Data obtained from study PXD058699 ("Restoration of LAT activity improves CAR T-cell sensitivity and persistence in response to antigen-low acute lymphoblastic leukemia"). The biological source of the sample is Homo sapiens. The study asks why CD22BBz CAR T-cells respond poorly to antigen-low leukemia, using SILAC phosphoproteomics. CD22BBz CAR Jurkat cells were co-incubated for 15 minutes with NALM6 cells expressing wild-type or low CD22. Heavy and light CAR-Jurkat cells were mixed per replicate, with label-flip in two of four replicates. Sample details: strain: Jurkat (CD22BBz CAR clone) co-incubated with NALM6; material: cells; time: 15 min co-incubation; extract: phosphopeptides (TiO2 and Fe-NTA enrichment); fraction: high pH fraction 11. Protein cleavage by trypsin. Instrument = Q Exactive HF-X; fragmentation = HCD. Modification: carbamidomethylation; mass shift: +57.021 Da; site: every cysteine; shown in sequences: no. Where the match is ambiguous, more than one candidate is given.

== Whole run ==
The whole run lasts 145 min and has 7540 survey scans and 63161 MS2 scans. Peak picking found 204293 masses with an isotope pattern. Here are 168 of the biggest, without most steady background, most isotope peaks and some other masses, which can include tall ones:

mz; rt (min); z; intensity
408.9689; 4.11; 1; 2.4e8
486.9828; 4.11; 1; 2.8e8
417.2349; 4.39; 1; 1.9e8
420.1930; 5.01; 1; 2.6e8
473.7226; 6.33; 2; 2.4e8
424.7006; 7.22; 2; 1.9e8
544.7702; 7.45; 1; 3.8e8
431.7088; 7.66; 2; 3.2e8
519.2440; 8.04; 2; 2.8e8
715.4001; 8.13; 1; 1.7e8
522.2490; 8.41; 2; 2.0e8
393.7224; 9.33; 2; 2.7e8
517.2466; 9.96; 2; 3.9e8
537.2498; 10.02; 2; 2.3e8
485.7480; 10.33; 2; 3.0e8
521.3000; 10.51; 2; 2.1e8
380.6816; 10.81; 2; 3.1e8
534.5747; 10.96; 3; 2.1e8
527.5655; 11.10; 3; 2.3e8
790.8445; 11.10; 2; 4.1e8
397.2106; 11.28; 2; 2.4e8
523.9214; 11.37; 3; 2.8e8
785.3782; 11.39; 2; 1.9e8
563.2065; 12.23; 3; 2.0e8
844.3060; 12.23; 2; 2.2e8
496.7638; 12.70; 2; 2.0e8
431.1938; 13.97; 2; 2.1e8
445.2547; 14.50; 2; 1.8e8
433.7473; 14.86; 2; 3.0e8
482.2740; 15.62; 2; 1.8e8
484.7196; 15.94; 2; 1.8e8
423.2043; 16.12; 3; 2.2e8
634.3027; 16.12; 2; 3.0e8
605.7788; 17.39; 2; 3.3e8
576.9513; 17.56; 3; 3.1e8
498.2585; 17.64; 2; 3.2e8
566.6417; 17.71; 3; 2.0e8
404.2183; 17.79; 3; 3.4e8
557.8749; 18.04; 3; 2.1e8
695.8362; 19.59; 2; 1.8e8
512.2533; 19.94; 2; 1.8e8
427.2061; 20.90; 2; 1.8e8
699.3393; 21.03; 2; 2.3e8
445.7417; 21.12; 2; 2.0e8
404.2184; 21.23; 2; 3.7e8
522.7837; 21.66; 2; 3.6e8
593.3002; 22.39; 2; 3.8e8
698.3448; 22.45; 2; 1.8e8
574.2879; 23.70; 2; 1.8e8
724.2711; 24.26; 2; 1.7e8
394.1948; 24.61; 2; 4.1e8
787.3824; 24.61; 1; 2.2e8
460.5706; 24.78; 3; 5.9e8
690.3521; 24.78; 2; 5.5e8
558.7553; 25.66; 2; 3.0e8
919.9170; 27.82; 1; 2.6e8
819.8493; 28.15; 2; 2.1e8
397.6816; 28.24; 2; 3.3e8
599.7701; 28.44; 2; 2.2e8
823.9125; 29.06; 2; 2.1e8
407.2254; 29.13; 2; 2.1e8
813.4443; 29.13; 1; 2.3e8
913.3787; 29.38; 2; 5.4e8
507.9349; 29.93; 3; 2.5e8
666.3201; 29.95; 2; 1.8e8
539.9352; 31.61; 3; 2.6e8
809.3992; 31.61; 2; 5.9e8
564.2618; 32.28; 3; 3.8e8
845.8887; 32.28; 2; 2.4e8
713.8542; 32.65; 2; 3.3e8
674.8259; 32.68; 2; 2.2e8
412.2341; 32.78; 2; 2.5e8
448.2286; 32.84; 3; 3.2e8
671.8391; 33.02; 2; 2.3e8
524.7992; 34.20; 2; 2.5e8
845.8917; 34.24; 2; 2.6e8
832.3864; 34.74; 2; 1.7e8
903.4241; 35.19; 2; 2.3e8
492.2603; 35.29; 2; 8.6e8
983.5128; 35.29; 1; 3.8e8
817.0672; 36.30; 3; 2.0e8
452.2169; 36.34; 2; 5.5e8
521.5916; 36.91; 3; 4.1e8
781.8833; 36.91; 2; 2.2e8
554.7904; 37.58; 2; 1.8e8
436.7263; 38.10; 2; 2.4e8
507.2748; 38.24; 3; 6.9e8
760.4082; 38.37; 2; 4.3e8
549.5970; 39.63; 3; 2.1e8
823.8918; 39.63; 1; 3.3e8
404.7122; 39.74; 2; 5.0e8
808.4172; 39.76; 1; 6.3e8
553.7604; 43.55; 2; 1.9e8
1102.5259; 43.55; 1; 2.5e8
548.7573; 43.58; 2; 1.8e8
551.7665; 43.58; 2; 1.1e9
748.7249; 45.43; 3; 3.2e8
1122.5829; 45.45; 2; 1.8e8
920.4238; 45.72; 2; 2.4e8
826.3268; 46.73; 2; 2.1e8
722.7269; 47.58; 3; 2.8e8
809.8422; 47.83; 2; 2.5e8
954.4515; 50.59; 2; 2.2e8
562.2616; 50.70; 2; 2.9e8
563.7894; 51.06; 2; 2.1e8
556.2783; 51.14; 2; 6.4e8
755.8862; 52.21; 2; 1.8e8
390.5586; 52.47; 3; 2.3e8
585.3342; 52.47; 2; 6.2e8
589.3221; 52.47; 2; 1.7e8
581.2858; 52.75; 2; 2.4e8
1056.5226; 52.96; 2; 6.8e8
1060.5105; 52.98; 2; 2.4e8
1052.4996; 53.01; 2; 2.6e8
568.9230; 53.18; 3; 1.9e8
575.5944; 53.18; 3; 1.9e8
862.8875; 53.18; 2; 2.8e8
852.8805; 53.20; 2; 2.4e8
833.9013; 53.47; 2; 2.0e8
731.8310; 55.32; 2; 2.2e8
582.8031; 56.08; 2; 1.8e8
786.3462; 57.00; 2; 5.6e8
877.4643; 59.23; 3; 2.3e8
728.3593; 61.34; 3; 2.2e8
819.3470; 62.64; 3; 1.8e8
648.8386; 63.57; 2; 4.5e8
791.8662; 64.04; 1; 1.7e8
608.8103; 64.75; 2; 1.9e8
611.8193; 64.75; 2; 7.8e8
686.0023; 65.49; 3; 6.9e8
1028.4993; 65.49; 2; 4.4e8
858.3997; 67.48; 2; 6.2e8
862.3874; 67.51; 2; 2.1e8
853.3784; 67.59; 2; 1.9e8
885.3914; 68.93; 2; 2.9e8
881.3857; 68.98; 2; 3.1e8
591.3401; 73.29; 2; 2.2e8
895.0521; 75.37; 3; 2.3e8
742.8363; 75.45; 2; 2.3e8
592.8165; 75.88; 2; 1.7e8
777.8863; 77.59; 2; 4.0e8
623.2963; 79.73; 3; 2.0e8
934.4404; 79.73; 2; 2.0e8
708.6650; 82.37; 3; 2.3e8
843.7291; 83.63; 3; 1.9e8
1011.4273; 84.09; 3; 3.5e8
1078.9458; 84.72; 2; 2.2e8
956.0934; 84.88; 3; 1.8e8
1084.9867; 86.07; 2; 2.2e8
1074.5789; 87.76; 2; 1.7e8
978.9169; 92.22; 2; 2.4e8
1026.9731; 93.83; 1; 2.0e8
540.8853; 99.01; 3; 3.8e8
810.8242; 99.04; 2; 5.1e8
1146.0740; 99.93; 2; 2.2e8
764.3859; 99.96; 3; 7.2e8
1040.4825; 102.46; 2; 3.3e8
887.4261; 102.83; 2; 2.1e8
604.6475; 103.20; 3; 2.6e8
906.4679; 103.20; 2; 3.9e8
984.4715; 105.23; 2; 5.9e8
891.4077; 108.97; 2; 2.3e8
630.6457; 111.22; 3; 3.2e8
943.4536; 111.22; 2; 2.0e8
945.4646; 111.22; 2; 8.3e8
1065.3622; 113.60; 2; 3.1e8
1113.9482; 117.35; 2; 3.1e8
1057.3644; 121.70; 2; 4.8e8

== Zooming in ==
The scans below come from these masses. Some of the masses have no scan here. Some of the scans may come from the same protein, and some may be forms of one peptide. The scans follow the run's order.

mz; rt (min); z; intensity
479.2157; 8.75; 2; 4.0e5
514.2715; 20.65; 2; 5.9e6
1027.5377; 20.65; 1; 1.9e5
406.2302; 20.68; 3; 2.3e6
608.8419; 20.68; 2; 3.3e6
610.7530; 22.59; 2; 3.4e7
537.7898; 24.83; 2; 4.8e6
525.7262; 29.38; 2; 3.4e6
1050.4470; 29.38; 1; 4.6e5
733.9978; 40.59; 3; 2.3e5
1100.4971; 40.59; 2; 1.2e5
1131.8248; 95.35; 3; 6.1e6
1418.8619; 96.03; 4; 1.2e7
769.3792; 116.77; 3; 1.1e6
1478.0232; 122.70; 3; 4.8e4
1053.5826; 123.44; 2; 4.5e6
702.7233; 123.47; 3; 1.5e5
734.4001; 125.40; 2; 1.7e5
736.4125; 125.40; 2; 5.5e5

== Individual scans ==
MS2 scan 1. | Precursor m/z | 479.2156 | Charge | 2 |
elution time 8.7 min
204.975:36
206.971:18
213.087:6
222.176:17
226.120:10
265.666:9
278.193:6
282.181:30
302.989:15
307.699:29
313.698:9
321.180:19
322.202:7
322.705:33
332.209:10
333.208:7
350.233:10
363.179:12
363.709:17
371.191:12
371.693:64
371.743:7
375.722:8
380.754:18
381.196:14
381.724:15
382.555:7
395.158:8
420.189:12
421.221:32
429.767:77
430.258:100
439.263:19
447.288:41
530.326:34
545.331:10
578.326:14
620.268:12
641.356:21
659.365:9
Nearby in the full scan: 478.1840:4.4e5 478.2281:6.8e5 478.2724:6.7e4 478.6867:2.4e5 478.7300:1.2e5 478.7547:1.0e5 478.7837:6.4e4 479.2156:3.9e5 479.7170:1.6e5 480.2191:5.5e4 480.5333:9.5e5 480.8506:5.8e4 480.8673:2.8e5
Potential peptides:
1. EAET[Phospho]PQAK[Label:2H(4)], firm
Source protein: Nucleolar and coiled-body phosphoprotein 1 (NOLC1, Q14978)
Assigned peaks:
204.975:36 [?]
206.971:18 [?]
213.087:6 [?]
222.176:17 [y2]
226.120:10 [?]
265.666:9 [y5-H3PO4++]
278.193:6 [?]
282.181:30 [?]
302.989:15 [?]
307.699:29 [?]
313.698:9 [?]
321.180:19 [?]
322.202:7 [?]
322.705:33 [?]
332.209:10 [?]
333.208:7 [y3-NH3]
350.233:10 [y3]
363.179:12 [?]
363.709:17 [?]
371.191:12 [?]
371.693:64 [?]
371.743:7 [?]
375.722:8 [?]
380.754:18 [?]
381.196:14 [?]
381.724:15 [?]
382.555:7 [?]
395.158:8 [?]
420.189:12 [?]
421.221:32 [?]
429.767:77 [?]
430.258:100 [y4-NH3]
439.263:19 [?]
447.288:41 [y4]
530.326:34 [y5-H3PO4]
545.331:10 [?]
578.326:14 [?]
620.268:12 [?]
641.356:21 [?]
659.365:9 [y6-H3PO4]

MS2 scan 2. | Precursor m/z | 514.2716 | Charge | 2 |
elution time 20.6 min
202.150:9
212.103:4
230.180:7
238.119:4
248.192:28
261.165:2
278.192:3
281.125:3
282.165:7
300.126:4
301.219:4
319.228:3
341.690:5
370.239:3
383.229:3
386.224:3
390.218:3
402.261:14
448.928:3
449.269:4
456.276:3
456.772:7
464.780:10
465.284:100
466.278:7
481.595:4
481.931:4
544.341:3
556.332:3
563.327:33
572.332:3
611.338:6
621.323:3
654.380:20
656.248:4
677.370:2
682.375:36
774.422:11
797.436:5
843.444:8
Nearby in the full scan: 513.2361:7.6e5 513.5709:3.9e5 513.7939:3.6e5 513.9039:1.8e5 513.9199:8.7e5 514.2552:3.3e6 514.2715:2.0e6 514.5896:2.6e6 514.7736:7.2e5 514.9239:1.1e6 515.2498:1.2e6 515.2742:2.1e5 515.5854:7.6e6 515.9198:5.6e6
Potential peptides:
1. GS[Phospho]PR[Label:13C(6)]PQAPK[Label:2H(4)], firm
Source protein: Nucleolar and coiled-body phosphoprotein 1 (NOLC1, Q14978)
Assigned peaks:
202.150:9 [?]
212.103:4 [?]
230.180:7 [y2-H2O]
238.119:4 [?]
248.192:28 [y2]
261.165:2 [?]
278.192:3 [?]
281.125:3 [?]
282.165:7 [?]
300.126:4 [?]
301.219:4 [y3-H2O]
319.228:3 [y3]
341.690:5 [b7-H3PO4++]
370.239:3 [?]
383.229:3 [?]
386.224:3 [b4-H3PO4]
390.218:3 [b8-H3PO4++]
402.261:14 [y7++]
448.928:3 [?]
449.269:4 [?]
456.276:3 [?]
456.772:7 [?]
464.780:10 [?]
465.284:100 [precursor-H3PO4++]
466.278:7 [?]
481.595:4 [?]
481.931:4 [?]
544.341:3 [y5]
556.332:3 [internal PR[Label:13C(6)]PQA]
563.327:33 [?]
572.332:3 [?]
611.338:6 [b6-H3PO4]
621.323:3 [?]
654.380:20 [?]
656.248:4 [?]
677.370:2 [?]
682.375:36 [b7-H3PO4]
774.422:11 [?]
797.436:5 [?]
843.444:8 [?]

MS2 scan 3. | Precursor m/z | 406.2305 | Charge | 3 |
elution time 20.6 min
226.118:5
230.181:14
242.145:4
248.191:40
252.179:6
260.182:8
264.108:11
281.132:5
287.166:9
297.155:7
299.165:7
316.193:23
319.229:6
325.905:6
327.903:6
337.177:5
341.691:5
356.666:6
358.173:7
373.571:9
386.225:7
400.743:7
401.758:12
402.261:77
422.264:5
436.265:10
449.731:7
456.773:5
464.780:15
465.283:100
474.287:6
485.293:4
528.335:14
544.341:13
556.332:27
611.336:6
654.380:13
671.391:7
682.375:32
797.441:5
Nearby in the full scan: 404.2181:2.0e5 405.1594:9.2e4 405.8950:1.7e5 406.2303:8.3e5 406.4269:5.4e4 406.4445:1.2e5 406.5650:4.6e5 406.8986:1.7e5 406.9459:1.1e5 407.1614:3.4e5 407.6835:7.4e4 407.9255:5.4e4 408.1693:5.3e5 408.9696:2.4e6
Compared with scan 2, this peptide measures about 189.14 Da heavier. Recurring here: that scan's y2, y3, y5 and y7++.
Potential peptides:
1. GK[Label:2H(4)]GS[Phospho]PR[Label:13C(6)]PQAPK[Label:2H(4)], firm
Source protein: Nucleolar and coiled-body phosphoprotein 1 (NOLC1, Q14978)
Assigned peaks:
226.118:5 [internal PQ]
230.181:14 [y2-H2O]
242.145:4 [?]
248.191:40 [y2]
252.179:6 [?]
260.182:8 [internal PR[Label:13C(6)]]
264.108:11 [?]
281.132:5 [?]
287.166:9 [?]
297.155:7 [internal PQA]
299.165:7 [?]
316.193:23 [b4-H3PO4]
319.229:6 [y3]
325.905:6 [?]
327.903:6 [?]
337.177:5 [b6++]
341.691:5 [?]
356.666:6 [?]
358.173:7 [?]
373.571:9 [precursor-H3PO4+++]
386.225:7 [?]
400.743:7 [b8-H3PO4++]
401.758:12 [?]
402.261:77 [y7++]
422.264:5 [?]
436.265:10 [b9-H3PO4++]
449.731:7 [b8++]
456.773:5 [?]
464.780:15 [?]
465.283:100 [y9-H3PO4++]
474.287:6 [?]
485.293:4 [internal PR[Label:13C(6)]PQ]
528.335:14 [?]
544.341:13 [y5]
556.332:27 [internal PR[Label:13C(6)]PQA]
611.336:6 [?]
654.380:13 [?]
671.391:7 [?]
682.375:32 [?]
797.441:5 [?]

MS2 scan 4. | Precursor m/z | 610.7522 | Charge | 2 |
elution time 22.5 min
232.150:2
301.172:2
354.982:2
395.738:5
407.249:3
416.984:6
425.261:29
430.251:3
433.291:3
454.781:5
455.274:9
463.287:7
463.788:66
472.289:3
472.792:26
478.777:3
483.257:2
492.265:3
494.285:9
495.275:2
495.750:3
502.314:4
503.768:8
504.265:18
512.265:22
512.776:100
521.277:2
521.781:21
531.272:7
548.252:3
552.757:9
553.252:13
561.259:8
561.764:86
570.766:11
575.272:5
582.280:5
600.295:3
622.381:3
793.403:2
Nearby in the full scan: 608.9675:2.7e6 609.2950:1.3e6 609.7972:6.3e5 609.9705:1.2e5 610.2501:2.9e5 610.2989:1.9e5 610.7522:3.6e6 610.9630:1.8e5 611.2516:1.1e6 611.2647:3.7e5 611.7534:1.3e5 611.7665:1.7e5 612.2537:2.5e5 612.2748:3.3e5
Potential peptides:
1. R[Label:13C(6)]NSS[Phospho]DSFCR[Label:13C(6)], speculative
2. R[Label:13C(6)]NS[Phospho]SDSFCR[Label:13C(6)], speculative
Localization is not certain.
Source protein: Tetratricopeptide repeat protein 14 (TTC14, Q96N46), if the peptide is right
Assigned peaks (best match):
232.150:2 [?]
301.172:2 [?]
354.982:2 [?]
395.738:5 [?]
407.249:3 [?]
416.984:6 [?]
425.261:29 [?]
430.251:3 [?]
433.291:3 [?]
454.781:5 [?]
455.274:9 [?]
463.287:7 [?]
463.788:66 [?]
472.289:3 [?]
472.792:26 [?]
478.777:3 [?]
483.257:2 [?]
492.265:3 [?]
494.285:9 [?]
495.275:2 [?]
495.750:3 [?]
502.314:4 [?]
503.768:8 [?]
504.265:18 [?]
512.265:22 [?]
512.776:100 [?]
521.277:2 [?]
521.781:21 [?]
531.272:7 [?]
548.252:3 [b5-H3PO4]
552.757:9 [?]
553.252:13 [?]
561.259:8 [?]
561.764:86 [precursor-H3PO4++]
570.766:11 [?]
575.272:5 [y4]
582.280:5 [?]
600.295:3 [?]
622.381:3 [?]
793.403:2 [?]

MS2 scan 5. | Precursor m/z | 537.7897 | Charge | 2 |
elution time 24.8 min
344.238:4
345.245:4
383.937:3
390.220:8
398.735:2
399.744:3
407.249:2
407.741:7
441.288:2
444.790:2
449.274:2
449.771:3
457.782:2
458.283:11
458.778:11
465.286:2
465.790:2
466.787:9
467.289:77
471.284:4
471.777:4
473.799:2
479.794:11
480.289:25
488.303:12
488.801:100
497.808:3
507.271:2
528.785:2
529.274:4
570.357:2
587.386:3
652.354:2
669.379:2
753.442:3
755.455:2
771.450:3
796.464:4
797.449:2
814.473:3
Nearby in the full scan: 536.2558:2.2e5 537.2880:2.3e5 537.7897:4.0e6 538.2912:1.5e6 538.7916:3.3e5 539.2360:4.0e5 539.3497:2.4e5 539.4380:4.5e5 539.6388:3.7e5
Potential peptides:
1. R[Label:13C(6)]ASS[Phospho]PFR[Label:13C(6)]R[Label:13C(6)], fair
2. R[Label:13C(6)]AS[Phospho]SPFR[Label:13C(6)]R[Label:13C(6)], speculative
Localization is not certain.
Source protein: Nucleolar and coiled-body phosphoprotein 1 (NOLC1, Q14978)
Assigned peaks (best match):
344.238:4 [?]
345.245:4 [?]
383.937:3 [?]
390.220:8 [b4-H3PO4]
398.735:2 [b7-H3PO4++]
399.744:3 [?]
407.249:2 [internal PFR[Label:13C(6)]]
407.741:7 [y7-H3PO4++]
441.288:2 [?]
444.790:2 [?]
449.274:2 [?]
449.771:3 [?]
457.782:2 [?]
458.283:11 [?]
458.778:11 [?]
465.286:2 [?]
465.790:2 [?]
466.787:9 [?]
467.289:77 [?]
471.284:4 [?]
471.777:4 [?]
473.799:2 [?]
479.794:11 [?]
480.289:25 [?]
488.303:12 [?]
488.801:100 [precursor-H3PO4++]
497.808:3 [?]
507.271:2 [?]
528.785:2 [precursor-H2O++]
529.274:4 [precursor-NH3++]
570.357:2 [y4-NH3]
587.386:3 [y4]
652.354:2 [?]
669.379:2 [?]
753.442:3 [?]
755.455:2 [?]
771.450:3 [?]
796.464:4 [b7-H3PO4]
797.449:2 [?]
814.473:3 [y7-H3PO4]

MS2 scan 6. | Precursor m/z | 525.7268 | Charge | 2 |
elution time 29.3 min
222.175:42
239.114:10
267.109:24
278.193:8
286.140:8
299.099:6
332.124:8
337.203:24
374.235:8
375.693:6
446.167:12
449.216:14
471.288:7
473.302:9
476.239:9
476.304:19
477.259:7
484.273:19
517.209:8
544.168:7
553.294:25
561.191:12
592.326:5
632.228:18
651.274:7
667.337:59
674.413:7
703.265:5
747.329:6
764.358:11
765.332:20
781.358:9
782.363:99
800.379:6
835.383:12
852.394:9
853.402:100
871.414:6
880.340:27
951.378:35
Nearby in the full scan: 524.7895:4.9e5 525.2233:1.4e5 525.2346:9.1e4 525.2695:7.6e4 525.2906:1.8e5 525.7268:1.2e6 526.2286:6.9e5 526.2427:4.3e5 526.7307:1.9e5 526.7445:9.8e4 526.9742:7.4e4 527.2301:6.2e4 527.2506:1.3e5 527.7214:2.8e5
Potential peptides:
1. VADNS[Phospho]FDAK[Label:2H(4)], firm
Source protein: Nucleolar and coiled-body phosphoprotein 1 (NOLC1, Q14978)
Assigned peaks:
222.175:42 [y2]
239.114:10 [?]
267.109:24 [?]
278.193:8 [?]
286.140:8 [b3]
299.099:6 [?]
332.124:8 [?]
337.203:24 [y3]
374.235:8 [?]
375.693:6 [?]
446.167:12 [?]
449.216:14 [?]
471.288:7 [?]
473.302:9 [?]
476.239:9 [?]
476.304:19 [?]
477.259:7 [?]
484.273:19 [y4]
517.209:8 [precursor-NH3++]
544.168:7 [?]
553.294:25 [y5-H3PO4]
561.191:12 [?]
592.326:5 [?]
632.228:18 [?]
651.274:7 [y5]
667.337:59 [y6-H3PO4]
674.413:7 [?]
703.265:5 [?]
747.329:6 [?]
764.358:11 [?]
765.332:20 [?]
781.358:9 [?]
782.363:99 [y7-H3PO4]
800.379:6 [?]
835.383:12 [?]
852.394:9 [?]
853.402:100 [y8-H3PO4]
871.414:6 [?]
880.340:27 [y7]
951.378:35 [y8]

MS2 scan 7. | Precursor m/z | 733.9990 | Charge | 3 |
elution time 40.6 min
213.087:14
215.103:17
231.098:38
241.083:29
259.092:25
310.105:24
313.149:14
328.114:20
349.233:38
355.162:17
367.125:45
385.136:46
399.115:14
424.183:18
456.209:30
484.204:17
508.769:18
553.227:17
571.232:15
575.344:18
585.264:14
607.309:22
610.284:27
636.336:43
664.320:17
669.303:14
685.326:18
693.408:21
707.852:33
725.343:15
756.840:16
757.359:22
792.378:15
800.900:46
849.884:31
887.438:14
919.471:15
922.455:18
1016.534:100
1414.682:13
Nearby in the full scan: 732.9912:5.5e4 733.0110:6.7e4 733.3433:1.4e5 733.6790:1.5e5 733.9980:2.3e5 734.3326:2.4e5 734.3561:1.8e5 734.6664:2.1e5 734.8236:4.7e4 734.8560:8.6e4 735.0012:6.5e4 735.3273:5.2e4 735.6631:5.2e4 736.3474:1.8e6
Potential peptides:
1. EESGVSVSNS[Phospho]QPTNESHSIK[Label:2H(4)], good
Source protein: Equilibrative nucleoside transporter 1 (SLC29A1, Q99808)
Assigned peaks:
213.087:14 [?]
215.103:17 [?]
231.098:38 [a2]
241.083:29 [b2-H2O]
259.092:25 [b2]
310.105:24 [?]
313.149:14 [internal PTN]
328.114:20 [b3-H2O]
349.233:38 [?]
355.162:17 [?]
367.125:45 [?]
385.136:46 [b4-H2O]
399.115:14 [?]
424.183:18 [?]
456.209:30 [?]
484.204:17 [b5-H2O]
508.769:18 [y9++]
553.227:17 [?]
571.232:15 [b6-H2O]
575.344:18 [y5]
585.264:14 [?]
607.309:22 [y11-H3PO4++]
610.284:27 [?]
636.336:43 [?]
664.320:17 [?]
669.303:14 [?]
685.326:18 [?]
693.408:21 [?]
707.852:33 [y13-H3PO4++]
725.343:15 [?]
756.840:16 [y13++]
757.359:22 [?]
792.378:15 [?]
800.900:46 [y15-H3PO4++]
849.884:31 [y15++]
887.438:14 [?]
919.471:15 [y8]
922.455:18 [y18-H3PO4++]
1016.534:100 [y9]
1414.682:13 [y13-H3PO4]

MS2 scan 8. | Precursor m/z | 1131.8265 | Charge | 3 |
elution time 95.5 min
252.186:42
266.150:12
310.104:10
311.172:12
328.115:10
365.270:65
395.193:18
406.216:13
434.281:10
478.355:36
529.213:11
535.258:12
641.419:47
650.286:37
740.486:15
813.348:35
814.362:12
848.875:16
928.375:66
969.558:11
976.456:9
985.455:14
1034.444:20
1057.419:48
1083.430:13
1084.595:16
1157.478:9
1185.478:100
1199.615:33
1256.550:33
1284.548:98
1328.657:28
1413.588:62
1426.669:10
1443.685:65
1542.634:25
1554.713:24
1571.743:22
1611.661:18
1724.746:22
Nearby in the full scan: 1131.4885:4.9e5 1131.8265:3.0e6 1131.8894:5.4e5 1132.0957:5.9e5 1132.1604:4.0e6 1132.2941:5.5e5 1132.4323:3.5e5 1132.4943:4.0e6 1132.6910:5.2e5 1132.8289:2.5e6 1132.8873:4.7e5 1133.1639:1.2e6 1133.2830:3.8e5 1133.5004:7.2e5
Potential peptides:
1. R[Label:13C(6)]QDEDYDEQVEES[Phospho]LQDEDDNDVYILTK[Label:2H(4)], firm
Source protein: Importin-5 (IPO5, O00410)
Assigned peaks:
252.186:42 [y2]
266.150:12 [?]
310.104:10 [?]
311.172:12 [?]
328.115:10 [?]
365.270:65 [y3]
395.193:18 [?]
406.216:13 [b3]
434.281:10 [?]
478.355:36 [y4]
529.213:11 [b8++]
535.258:12 [b4]
641.419:47 [y5]
650.286:37 [b5]
740.486:15 [y6]
813.348:35 [b6]
814.362:12 [?]
848.875:16 [?]
928.375:66 [b7]
969.558:11 [y8]
976.456:9 [?]
985.455:14 [?]
1034.444:20 [?]
1057.419:48 [b8]
1083.430:13 [?]
1084.595:16 [y9]
1157.478:9 [a9]
1185.478:100 [b9]
1199.615:33 [y10]
1256.550:33 [a10]
1284.548:98 [b10]
1328.657:28 [y11]
1413.588:62 [b11]
1426.669:10 [y12-NH3]
1443.685:65 [y12]
1542.634:25 [b12]
1554.713:24 [y13-NH3]
1571.743:22 [y13]
1611.661:18 [b13-H3PO4]
1724.746:22 [b14-H3PO4]

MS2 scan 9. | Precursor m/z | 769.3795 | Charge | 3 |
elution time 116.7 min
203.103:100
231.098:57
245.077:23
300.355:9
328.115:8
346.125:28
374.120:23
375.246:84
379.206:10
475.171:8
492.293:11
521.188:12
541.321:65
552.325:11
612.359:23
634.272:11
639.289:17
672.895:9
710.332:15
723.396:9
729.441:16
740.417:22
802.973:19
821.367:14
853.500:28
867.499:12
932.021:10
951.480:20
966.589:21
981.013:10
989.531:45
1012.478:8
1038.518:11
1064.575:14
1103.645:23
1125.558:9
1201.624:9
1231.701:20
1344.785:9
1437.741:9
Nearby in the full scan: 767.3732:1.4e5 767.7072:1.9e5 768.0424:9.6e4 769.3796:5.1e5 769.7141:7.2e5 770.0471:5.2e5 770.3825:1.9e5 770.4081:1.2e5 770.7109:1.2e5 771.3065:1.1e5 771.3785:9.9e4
Potential peptides:
1. TEDEEFLIQHLLQAPS[Phospho]PPR[Label:13C(6)], firm
Source protein: Proline-rich protein 12 (PRR12, Q9ULL5)
Assigned peaks:
203.103:100 [a2]
231.098:57 [b2]
245.077:23 [internal ED]
300.355:9 [?]
328.115:8 [b3-H2O]
346.125:28 [b3]
374.120:23 [internal EDE]
375.246:84 [y3]
379.206:10 [?]
475.171:8 [b4]
492.293:11 [internal LIQH]
521.188:12 [internal DEEF]
541.321:65 [y5-H3PO4]
552.325:11 [y10-H3PO4++]
612.359:23 [y6-H3PO4]
634.272:11 [?]
639.289:17 [y5]
672.895:9 [y12-H3PO4++]
710.332:15 [y6]
723.396:9 [?]
729.441:16 [y13-H3PO4++]
740.417:22 [y7-H3PO4]
802.973:19 [y14-H3PO4++]
821.367:14 [y7-NH3]
853.500:28 [y8-H3PO4]
867.499:12 [y15-H3PO4++]
932.021:10 [y16-H3PO4++]
951.480:20 [y8]
966.589:21 [y9-H3PO4]
981.013:10 [y16++]
989.531:45 [y17-H3PO4++]
1012.478:8 [?]
1038.518:11 [y17++]
1064.575:14 [y9]
1103.645:23 [y10-H3PO4]
1125.558:9 [?]
1201.624:9 [y10]
1231.701:20 [y11-H3PO4]
1344.785:9 [y12-H3PO4]
1437.741:9 [?]

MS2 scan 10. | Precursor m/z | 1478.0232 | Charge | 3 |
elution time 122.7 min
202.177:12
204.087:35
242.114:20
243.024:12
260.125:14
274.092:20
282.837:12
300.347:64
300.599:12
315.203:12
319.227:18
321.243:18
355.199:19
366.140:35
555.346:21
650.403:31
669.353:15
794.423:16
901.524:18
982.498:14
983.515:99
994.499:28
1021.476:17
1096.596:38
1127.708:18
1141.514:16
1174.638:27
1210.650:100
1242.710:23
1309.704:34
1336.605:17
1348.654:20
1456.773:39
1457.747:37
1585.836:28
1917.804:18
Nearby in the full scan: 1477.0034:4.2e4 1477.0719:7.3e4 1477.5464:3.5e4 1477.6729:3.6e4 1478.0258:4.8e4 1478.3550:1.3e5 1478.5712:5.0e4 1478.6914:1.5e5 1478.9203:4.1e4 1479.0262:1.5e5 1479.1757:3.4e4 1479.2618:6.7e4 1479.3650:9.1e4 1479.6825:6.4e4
Potential peptides:
1. TASIK[Label:2H(4)]PEVALLDTQDMENMS[Phospho]DDDGWEFVNLGDQQSFGIK[Label:2H(4)], fair
2. TASIK[Label:2H(4)]PEVALLDT[Phospho]QDMENMSDDDGWEFVNLGDQQSFGIK[Label:2H(4)], speculative
Localization is not certain.
Source protein: Importin-5 (IPO5, O00410)
Assigned peaks (best match):
202.177:12 [?]
204.087:35 [?]
242.114:20 [b3-H2O]
243.024:12 [?]
260.125:14 [b3]
274.092:20 [?]
282.837:12 [?]
300.347:64 [?]
300.599:12 [?]
315.203:12 [?]
319.227:18 [?]
321.243:18 [y3]
355.199:19 [b4-H2O]
366.140:35 [?]
555.346:21 [y5]
650.403:31 [?]
669.353:15 [?]
794.423:16 [y7-NH3]
901.524:18 [b9]
982.498:14 [?]
983.515:99 [y9]
994.499:28 [?]
1021.476:17 [y18-NH3++]
1096.596:38 [y10]
1127.708:18 [b11]
1141.514:16 [?]
1174.638:27 [?]
1210.650:100 [y11]
1242.710:23 [b12]
1309.704:34 [y12]
1336.605:17 [?]
1348.654:20 [?]
1456.773:39 [y13]
1457.747:37 [?]
1585.836:28 [y14]
1917.804:18 [?]

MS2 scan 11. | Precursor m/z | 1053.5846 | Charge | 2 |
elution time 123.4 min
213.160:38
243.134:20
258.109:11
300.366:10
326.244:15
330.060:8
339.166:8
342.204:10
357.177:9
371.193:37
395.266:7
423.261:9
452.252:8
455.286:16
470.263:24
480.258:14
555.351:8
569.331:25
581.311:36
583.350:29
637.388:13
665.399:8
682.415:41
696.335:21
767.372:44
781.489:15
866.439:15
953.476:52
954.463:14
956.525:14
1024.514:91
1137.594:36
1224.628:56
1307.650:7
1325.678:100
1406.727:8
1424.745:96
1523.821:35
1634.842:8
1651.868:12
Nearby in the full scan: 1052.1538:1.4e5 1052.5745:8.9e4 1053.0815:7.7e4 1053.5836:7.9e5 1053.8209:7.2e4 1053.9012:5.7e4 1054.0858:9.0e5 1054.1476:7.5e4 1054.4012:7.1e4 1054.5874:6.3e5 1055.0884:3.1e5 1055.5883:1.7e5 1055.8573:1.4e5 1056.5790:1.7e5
Potential peptides:
1. LVLEQVVTSIASVADTAEEK[Label:2H(4)], firm
Source protein: Importin-5 (IPO5, O00410)
Assigned peaks:
213.160:38 [b2]
243.134:20 [internal LE]
258.109:11 [internal EQ]
300.366:10 [?]
326.244:15 [b3]
330.060:8 [?]
339.166:8 [internal EQV-H2O]
342.204:10 [internal VLE]
357.177:9 [internal EQV]
371.193:37 [internal LEQ]
395.266:7 [?]
423.261:9 [?]
452.252:8 [?]
455.286:16 [b4]
470.263:24 [internal VLEQ]
480.258:14 [y4]
555.351:8 [a5]
569.331:25 [?]
581.311:36 [y5]
583.350:29 [b5]
637.388:13 [?]
665.399:8 [?]
682.415:41 [b6]
696.335:21 [y6]
767.372:44 [y7]
781.489:15 [b7]
866.439:15 [y8]
953.476:52 [y9]
954.463:14 [?]
956.525:14 [?]
1024.514:91 [y10]
1137.594:36 [y11]
1224.628:56 [y12]
1307.650:7 [y13-H2O]
1325.678:100 [y13]
1406.727:8 [y14-H2O]
1424.745:96 [y14]
1523.821:35 [y15]
1634.842:8 [y16-NH3]
1651.868:12 [y16]

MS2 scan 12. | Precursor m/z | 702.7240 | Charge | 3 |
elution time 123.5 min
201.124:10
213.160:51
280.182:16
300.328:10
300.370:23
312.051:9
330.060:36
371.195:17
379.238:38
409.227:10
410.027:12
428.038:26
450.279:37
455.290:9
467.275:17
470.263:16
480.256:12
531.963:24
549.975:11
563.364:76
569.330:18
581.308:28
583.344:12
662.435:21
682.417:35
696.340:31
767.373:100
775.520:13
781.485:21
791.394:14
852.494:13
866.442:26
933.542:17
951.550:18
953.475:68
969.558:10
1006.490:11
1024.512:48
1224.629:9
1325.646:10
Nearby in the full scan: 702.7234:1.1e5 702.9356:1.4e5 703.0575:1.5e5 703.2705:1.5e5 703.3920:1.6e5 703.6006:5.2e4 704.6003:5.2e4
Same neutral mass as scan 11, in a different charge state and at about the same time. Shared peaks include that scan's y4, y5, y6, y7, y8, y9, y10 and y12.
Potential peptides:
1. LVLEQVVTSIASVADTAEEK[Label:2H(4)], firm
Source protein: Importin-5 (IPO5, O00410)
Assigned peaks:
201.124:10 [internal VT]
213.160:51 [b2]
280.182:16 [y2]
300.328:10 [?]
300.370:23 [?]
312.051:9 [?]
330.060:36 [?]
371.195:17 [internal LEQ]
379.238:38 [?]
409.227:10 [y3]
410.027:12 [?]
428.038:26 [?]
450.279:37 [?]
455.290:9 [b4]
467.275:17 [?]
470.263:16 [internal VLEQ]
480.256:12 [y4]
531.963:24 [?]
549.975:11 [?]
563.364:76 [?]
569.330:18 [?]
581.308:28 [y5]
583.344:12 [b5]
662.435:21 [?]
682.417:35 [b6]
696.340:31 [y6]
767.373:100 [y7]
775.520:13 [?]
781.485:21 [b7]
791.394:14 [?]
852.494:13 [?]
866.442:26 [y8]
933.542:17 [?]
951.550:18 [b9-H2O]
953.475:68 [y9]
969.558:10 [b9]
1006.490:11 [?]
1024.512:48 [y10]
1224.629:9 [y12]
1325.646:10 [?]

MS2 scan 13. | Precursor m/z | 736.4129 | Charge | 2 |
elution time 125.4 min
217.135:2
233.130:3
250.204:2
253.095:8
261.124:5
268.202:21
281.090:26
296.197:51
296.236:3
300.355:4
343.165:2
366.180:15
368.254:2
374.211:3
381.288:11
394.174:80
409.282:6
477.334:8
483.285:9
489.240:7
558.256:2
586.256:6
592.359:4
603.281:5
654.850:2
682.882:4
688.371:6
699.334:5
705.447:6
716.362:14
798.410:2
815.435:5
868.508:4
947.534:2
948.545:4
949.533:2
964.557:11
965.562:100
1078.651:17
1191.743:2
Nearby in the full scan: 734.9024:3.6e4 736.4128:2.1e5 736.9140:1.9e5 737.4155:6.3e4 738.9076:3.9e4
Potential peptides:
1. S[Phospho]LLIPYLDNLVK[Label:2H(4)], firm
Source protein: Importin-5 (IPO5, O00410)
Assigned peaks:
217.135:2 [?]
233.130:3 [internal PY-CO]
250.204:2 [y2]
253.095:8 [a2]
261.124:5 [internal PY]
268.202:21 [?]
281.090:26 [b2]
296.197:51 [b3-H3PO4]
296.236:3 [?]
300.355:4 [?]
343.165:2 [internal LDN]
366.180:15 [a3]
368.254:2 [?]
374.211:3 [internal IPY]
381.288:11 [?]
394.174:80 [b3]
409.282:6 [b4-H3PO4]
477.334:8 [y4]
483.285:9 [y8++]
489.240:7 [?]
558.256:2 [?]
586.256:6 [?]
592.359:4 [y5]
603.281:5 [internal PYLDN]
654.850:2 [?]
682.882:4 [?]
688.371:6 [?]
699.334:5 [?]
705.447:6 [y6]
716.362:14 [internal PYLDNL]
798.410:2 [?]
815.435:5 [?]
868.508:4 [y7]
947.534:2 [?]
948.545:4 [?]
949.533:2 [?]
964.557:11 [?]
965.562:100 [y8]
1078.651:17 [y9]
1191.743:2 [?]

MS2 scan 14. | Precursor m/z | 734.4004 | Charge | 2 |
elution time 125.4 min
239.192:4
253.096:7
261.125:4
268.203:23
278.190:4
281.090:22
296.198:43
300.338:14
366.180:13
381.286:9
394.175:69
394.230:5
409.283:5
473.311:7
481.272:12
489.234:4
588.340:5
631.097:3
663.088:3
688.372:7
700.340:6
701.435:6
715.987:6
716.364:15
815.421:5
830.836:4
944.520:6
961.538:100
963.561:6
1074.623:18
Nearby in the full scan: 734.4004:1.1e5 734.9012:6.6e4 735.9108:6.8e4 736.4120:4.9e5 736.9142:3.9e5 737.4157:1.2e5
Relative to scan 13, the neutral mass is about 4.03 Da lighter. The peaks in common include that scan's b2 and b3. Shifted by that mass, divided by the ion's charge: scan 13's y4 to 473.31, y5 to 588.34, y8 to 961.54, y8++ to 481.27, y9 to 1074.62.
Potential peptides:
1. S[Phospho]LLIPYLDNLVK, good
Source protein: Importin-5 (IPO5, O00410)
Assigned peaks:
239.192:4 [?]
253.096:7 [a2]
261.125:4 [internal PY]
268.203:23 [?]
278.190:4 [?]
281.090:22 [b2]
296.198:43 [b3-H3PO4]
300.338:14 [?]
366.180:13 [a3]
381.286:9 [?]
394.175:69 [b3]
394.230:5 [?]
409.283:5 [b4-H3PO4]
473.311:7 [y4]
481.272:12 [y8++]
489.234:4 [internal PYLD]
588.340:5 [y5]
631.097:3 [?]
663.088:3 [?]
688.372:7 [?]
700.340:6 [?]
701.435:6 [?]
715.987:6 [?]
716.364:15 [internal PYLDNL]
815.421:5 [?]
830.836:4 [?]
944.520:6 [y8-NH3]
961.538:100 [y8]
963.561:6 [?]
1074.623:18 [y9]

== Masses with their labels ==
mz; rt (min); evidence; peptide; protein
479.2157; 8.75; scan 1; EAET[Phospho]PQAK[Label:2H(4)]; NOLC1
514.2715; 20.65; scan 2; GS[Phospho]PR[Label:13C(6)]PQAPK[Label:2H(4)]; NOLC1
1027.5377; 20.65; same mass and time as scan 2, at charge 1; GS[Phospho]PR[Label:13C(6)]PQAPK[Label:2H(4)]; NOLC1
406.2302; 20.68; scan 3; GK[Label:2H(4)]GS[Phospho]PR[Label:13C(6)]PQAPK[Label:2H(4)]; NOLC1
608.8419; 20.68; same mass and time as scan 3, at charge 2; GK[Label:2H(4)]GS[Phospho]PR[Label:13C(6)]PQAPK[Label:2H(4)]; NOLC1
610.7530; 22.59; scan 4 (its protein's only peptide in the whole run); R[Label:13C(6)]NSS[Phospho]DSFCR[Label:13C(6)] (only a guess); TTC14, if the peptide is right (rests on one peptide)
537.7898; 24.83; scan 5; R[Label:13C(6)]ASS[Phospho]PFR[Label:13C(6)]R[Label:13C(6)] (site uncertain); NOLC1
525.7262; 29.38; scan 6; VADNS[Phospho]FDAK[Label:2H(4)]; NOLC1
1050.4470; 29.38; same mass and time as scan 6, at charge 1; VADNS[Phospho]FDAK[Label:2H(4)]; NOLC1
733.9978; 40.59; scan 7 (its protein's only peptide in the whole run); EESGVSVSNS[Phospho]QPTNESHSIK[Label:2H(4)]; SLC29A1 (rests on one peptide)
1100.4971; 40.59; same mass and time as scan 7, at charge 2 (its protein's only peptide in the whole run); EESGVSVSNS[Phospho]QPTNESHSIK[Label:2H(4)]; SLC29A1 (rests on one peptide)
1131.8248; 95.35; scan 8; R[Label:13C(6)]QDEDYDEQVEES[Phospho]LQDEDDNDVYILTK[Label:2H(4)]; IPO5
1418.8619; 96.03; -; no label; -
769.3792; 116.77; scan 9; TEDEEFLIQHLLQAPS[Phospho]PPR[Label:13C(6)]; PRR12
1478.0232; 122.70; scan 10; TASIK[Label:2H(4)]PEVALLDTQDMENMS[Phospho]DDDGWEFVNLGDQQSFGIK[Label:2H(4)] (site uncertain); IPO5
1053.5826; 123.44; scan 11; LVLEQVVTSIASVADTAEEK[Label:2H(4)]; IPO5
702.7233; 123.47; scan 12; LVLEQVVTSIASVADTAEEK[Label:2H(4)]; IPO5
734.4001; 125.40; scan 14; S[Phospho]LLIPYLDNLVK; IPO5
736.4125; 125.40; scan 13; S[Phospho]LLIPYLDNLVK[Label:2H(4)]; IPO5

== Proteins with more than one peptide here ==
- Scans 1, 2, 3, 5 and 6: 5 peptides of Nucleolar and coiled-body phosphoprotein 1 (NOLC1, Q14978). These scans cover residues 535-545, 594-601, 620-627 and 639-647 of its 699 residues.
- Scans 8, 10, 11, 12, 13 and 14: 4 peptides of Importin-5 (IPO5, O00410). These scans cover residues 476-487, 507-526, 633-671 and 815-841 of its 1097 residues.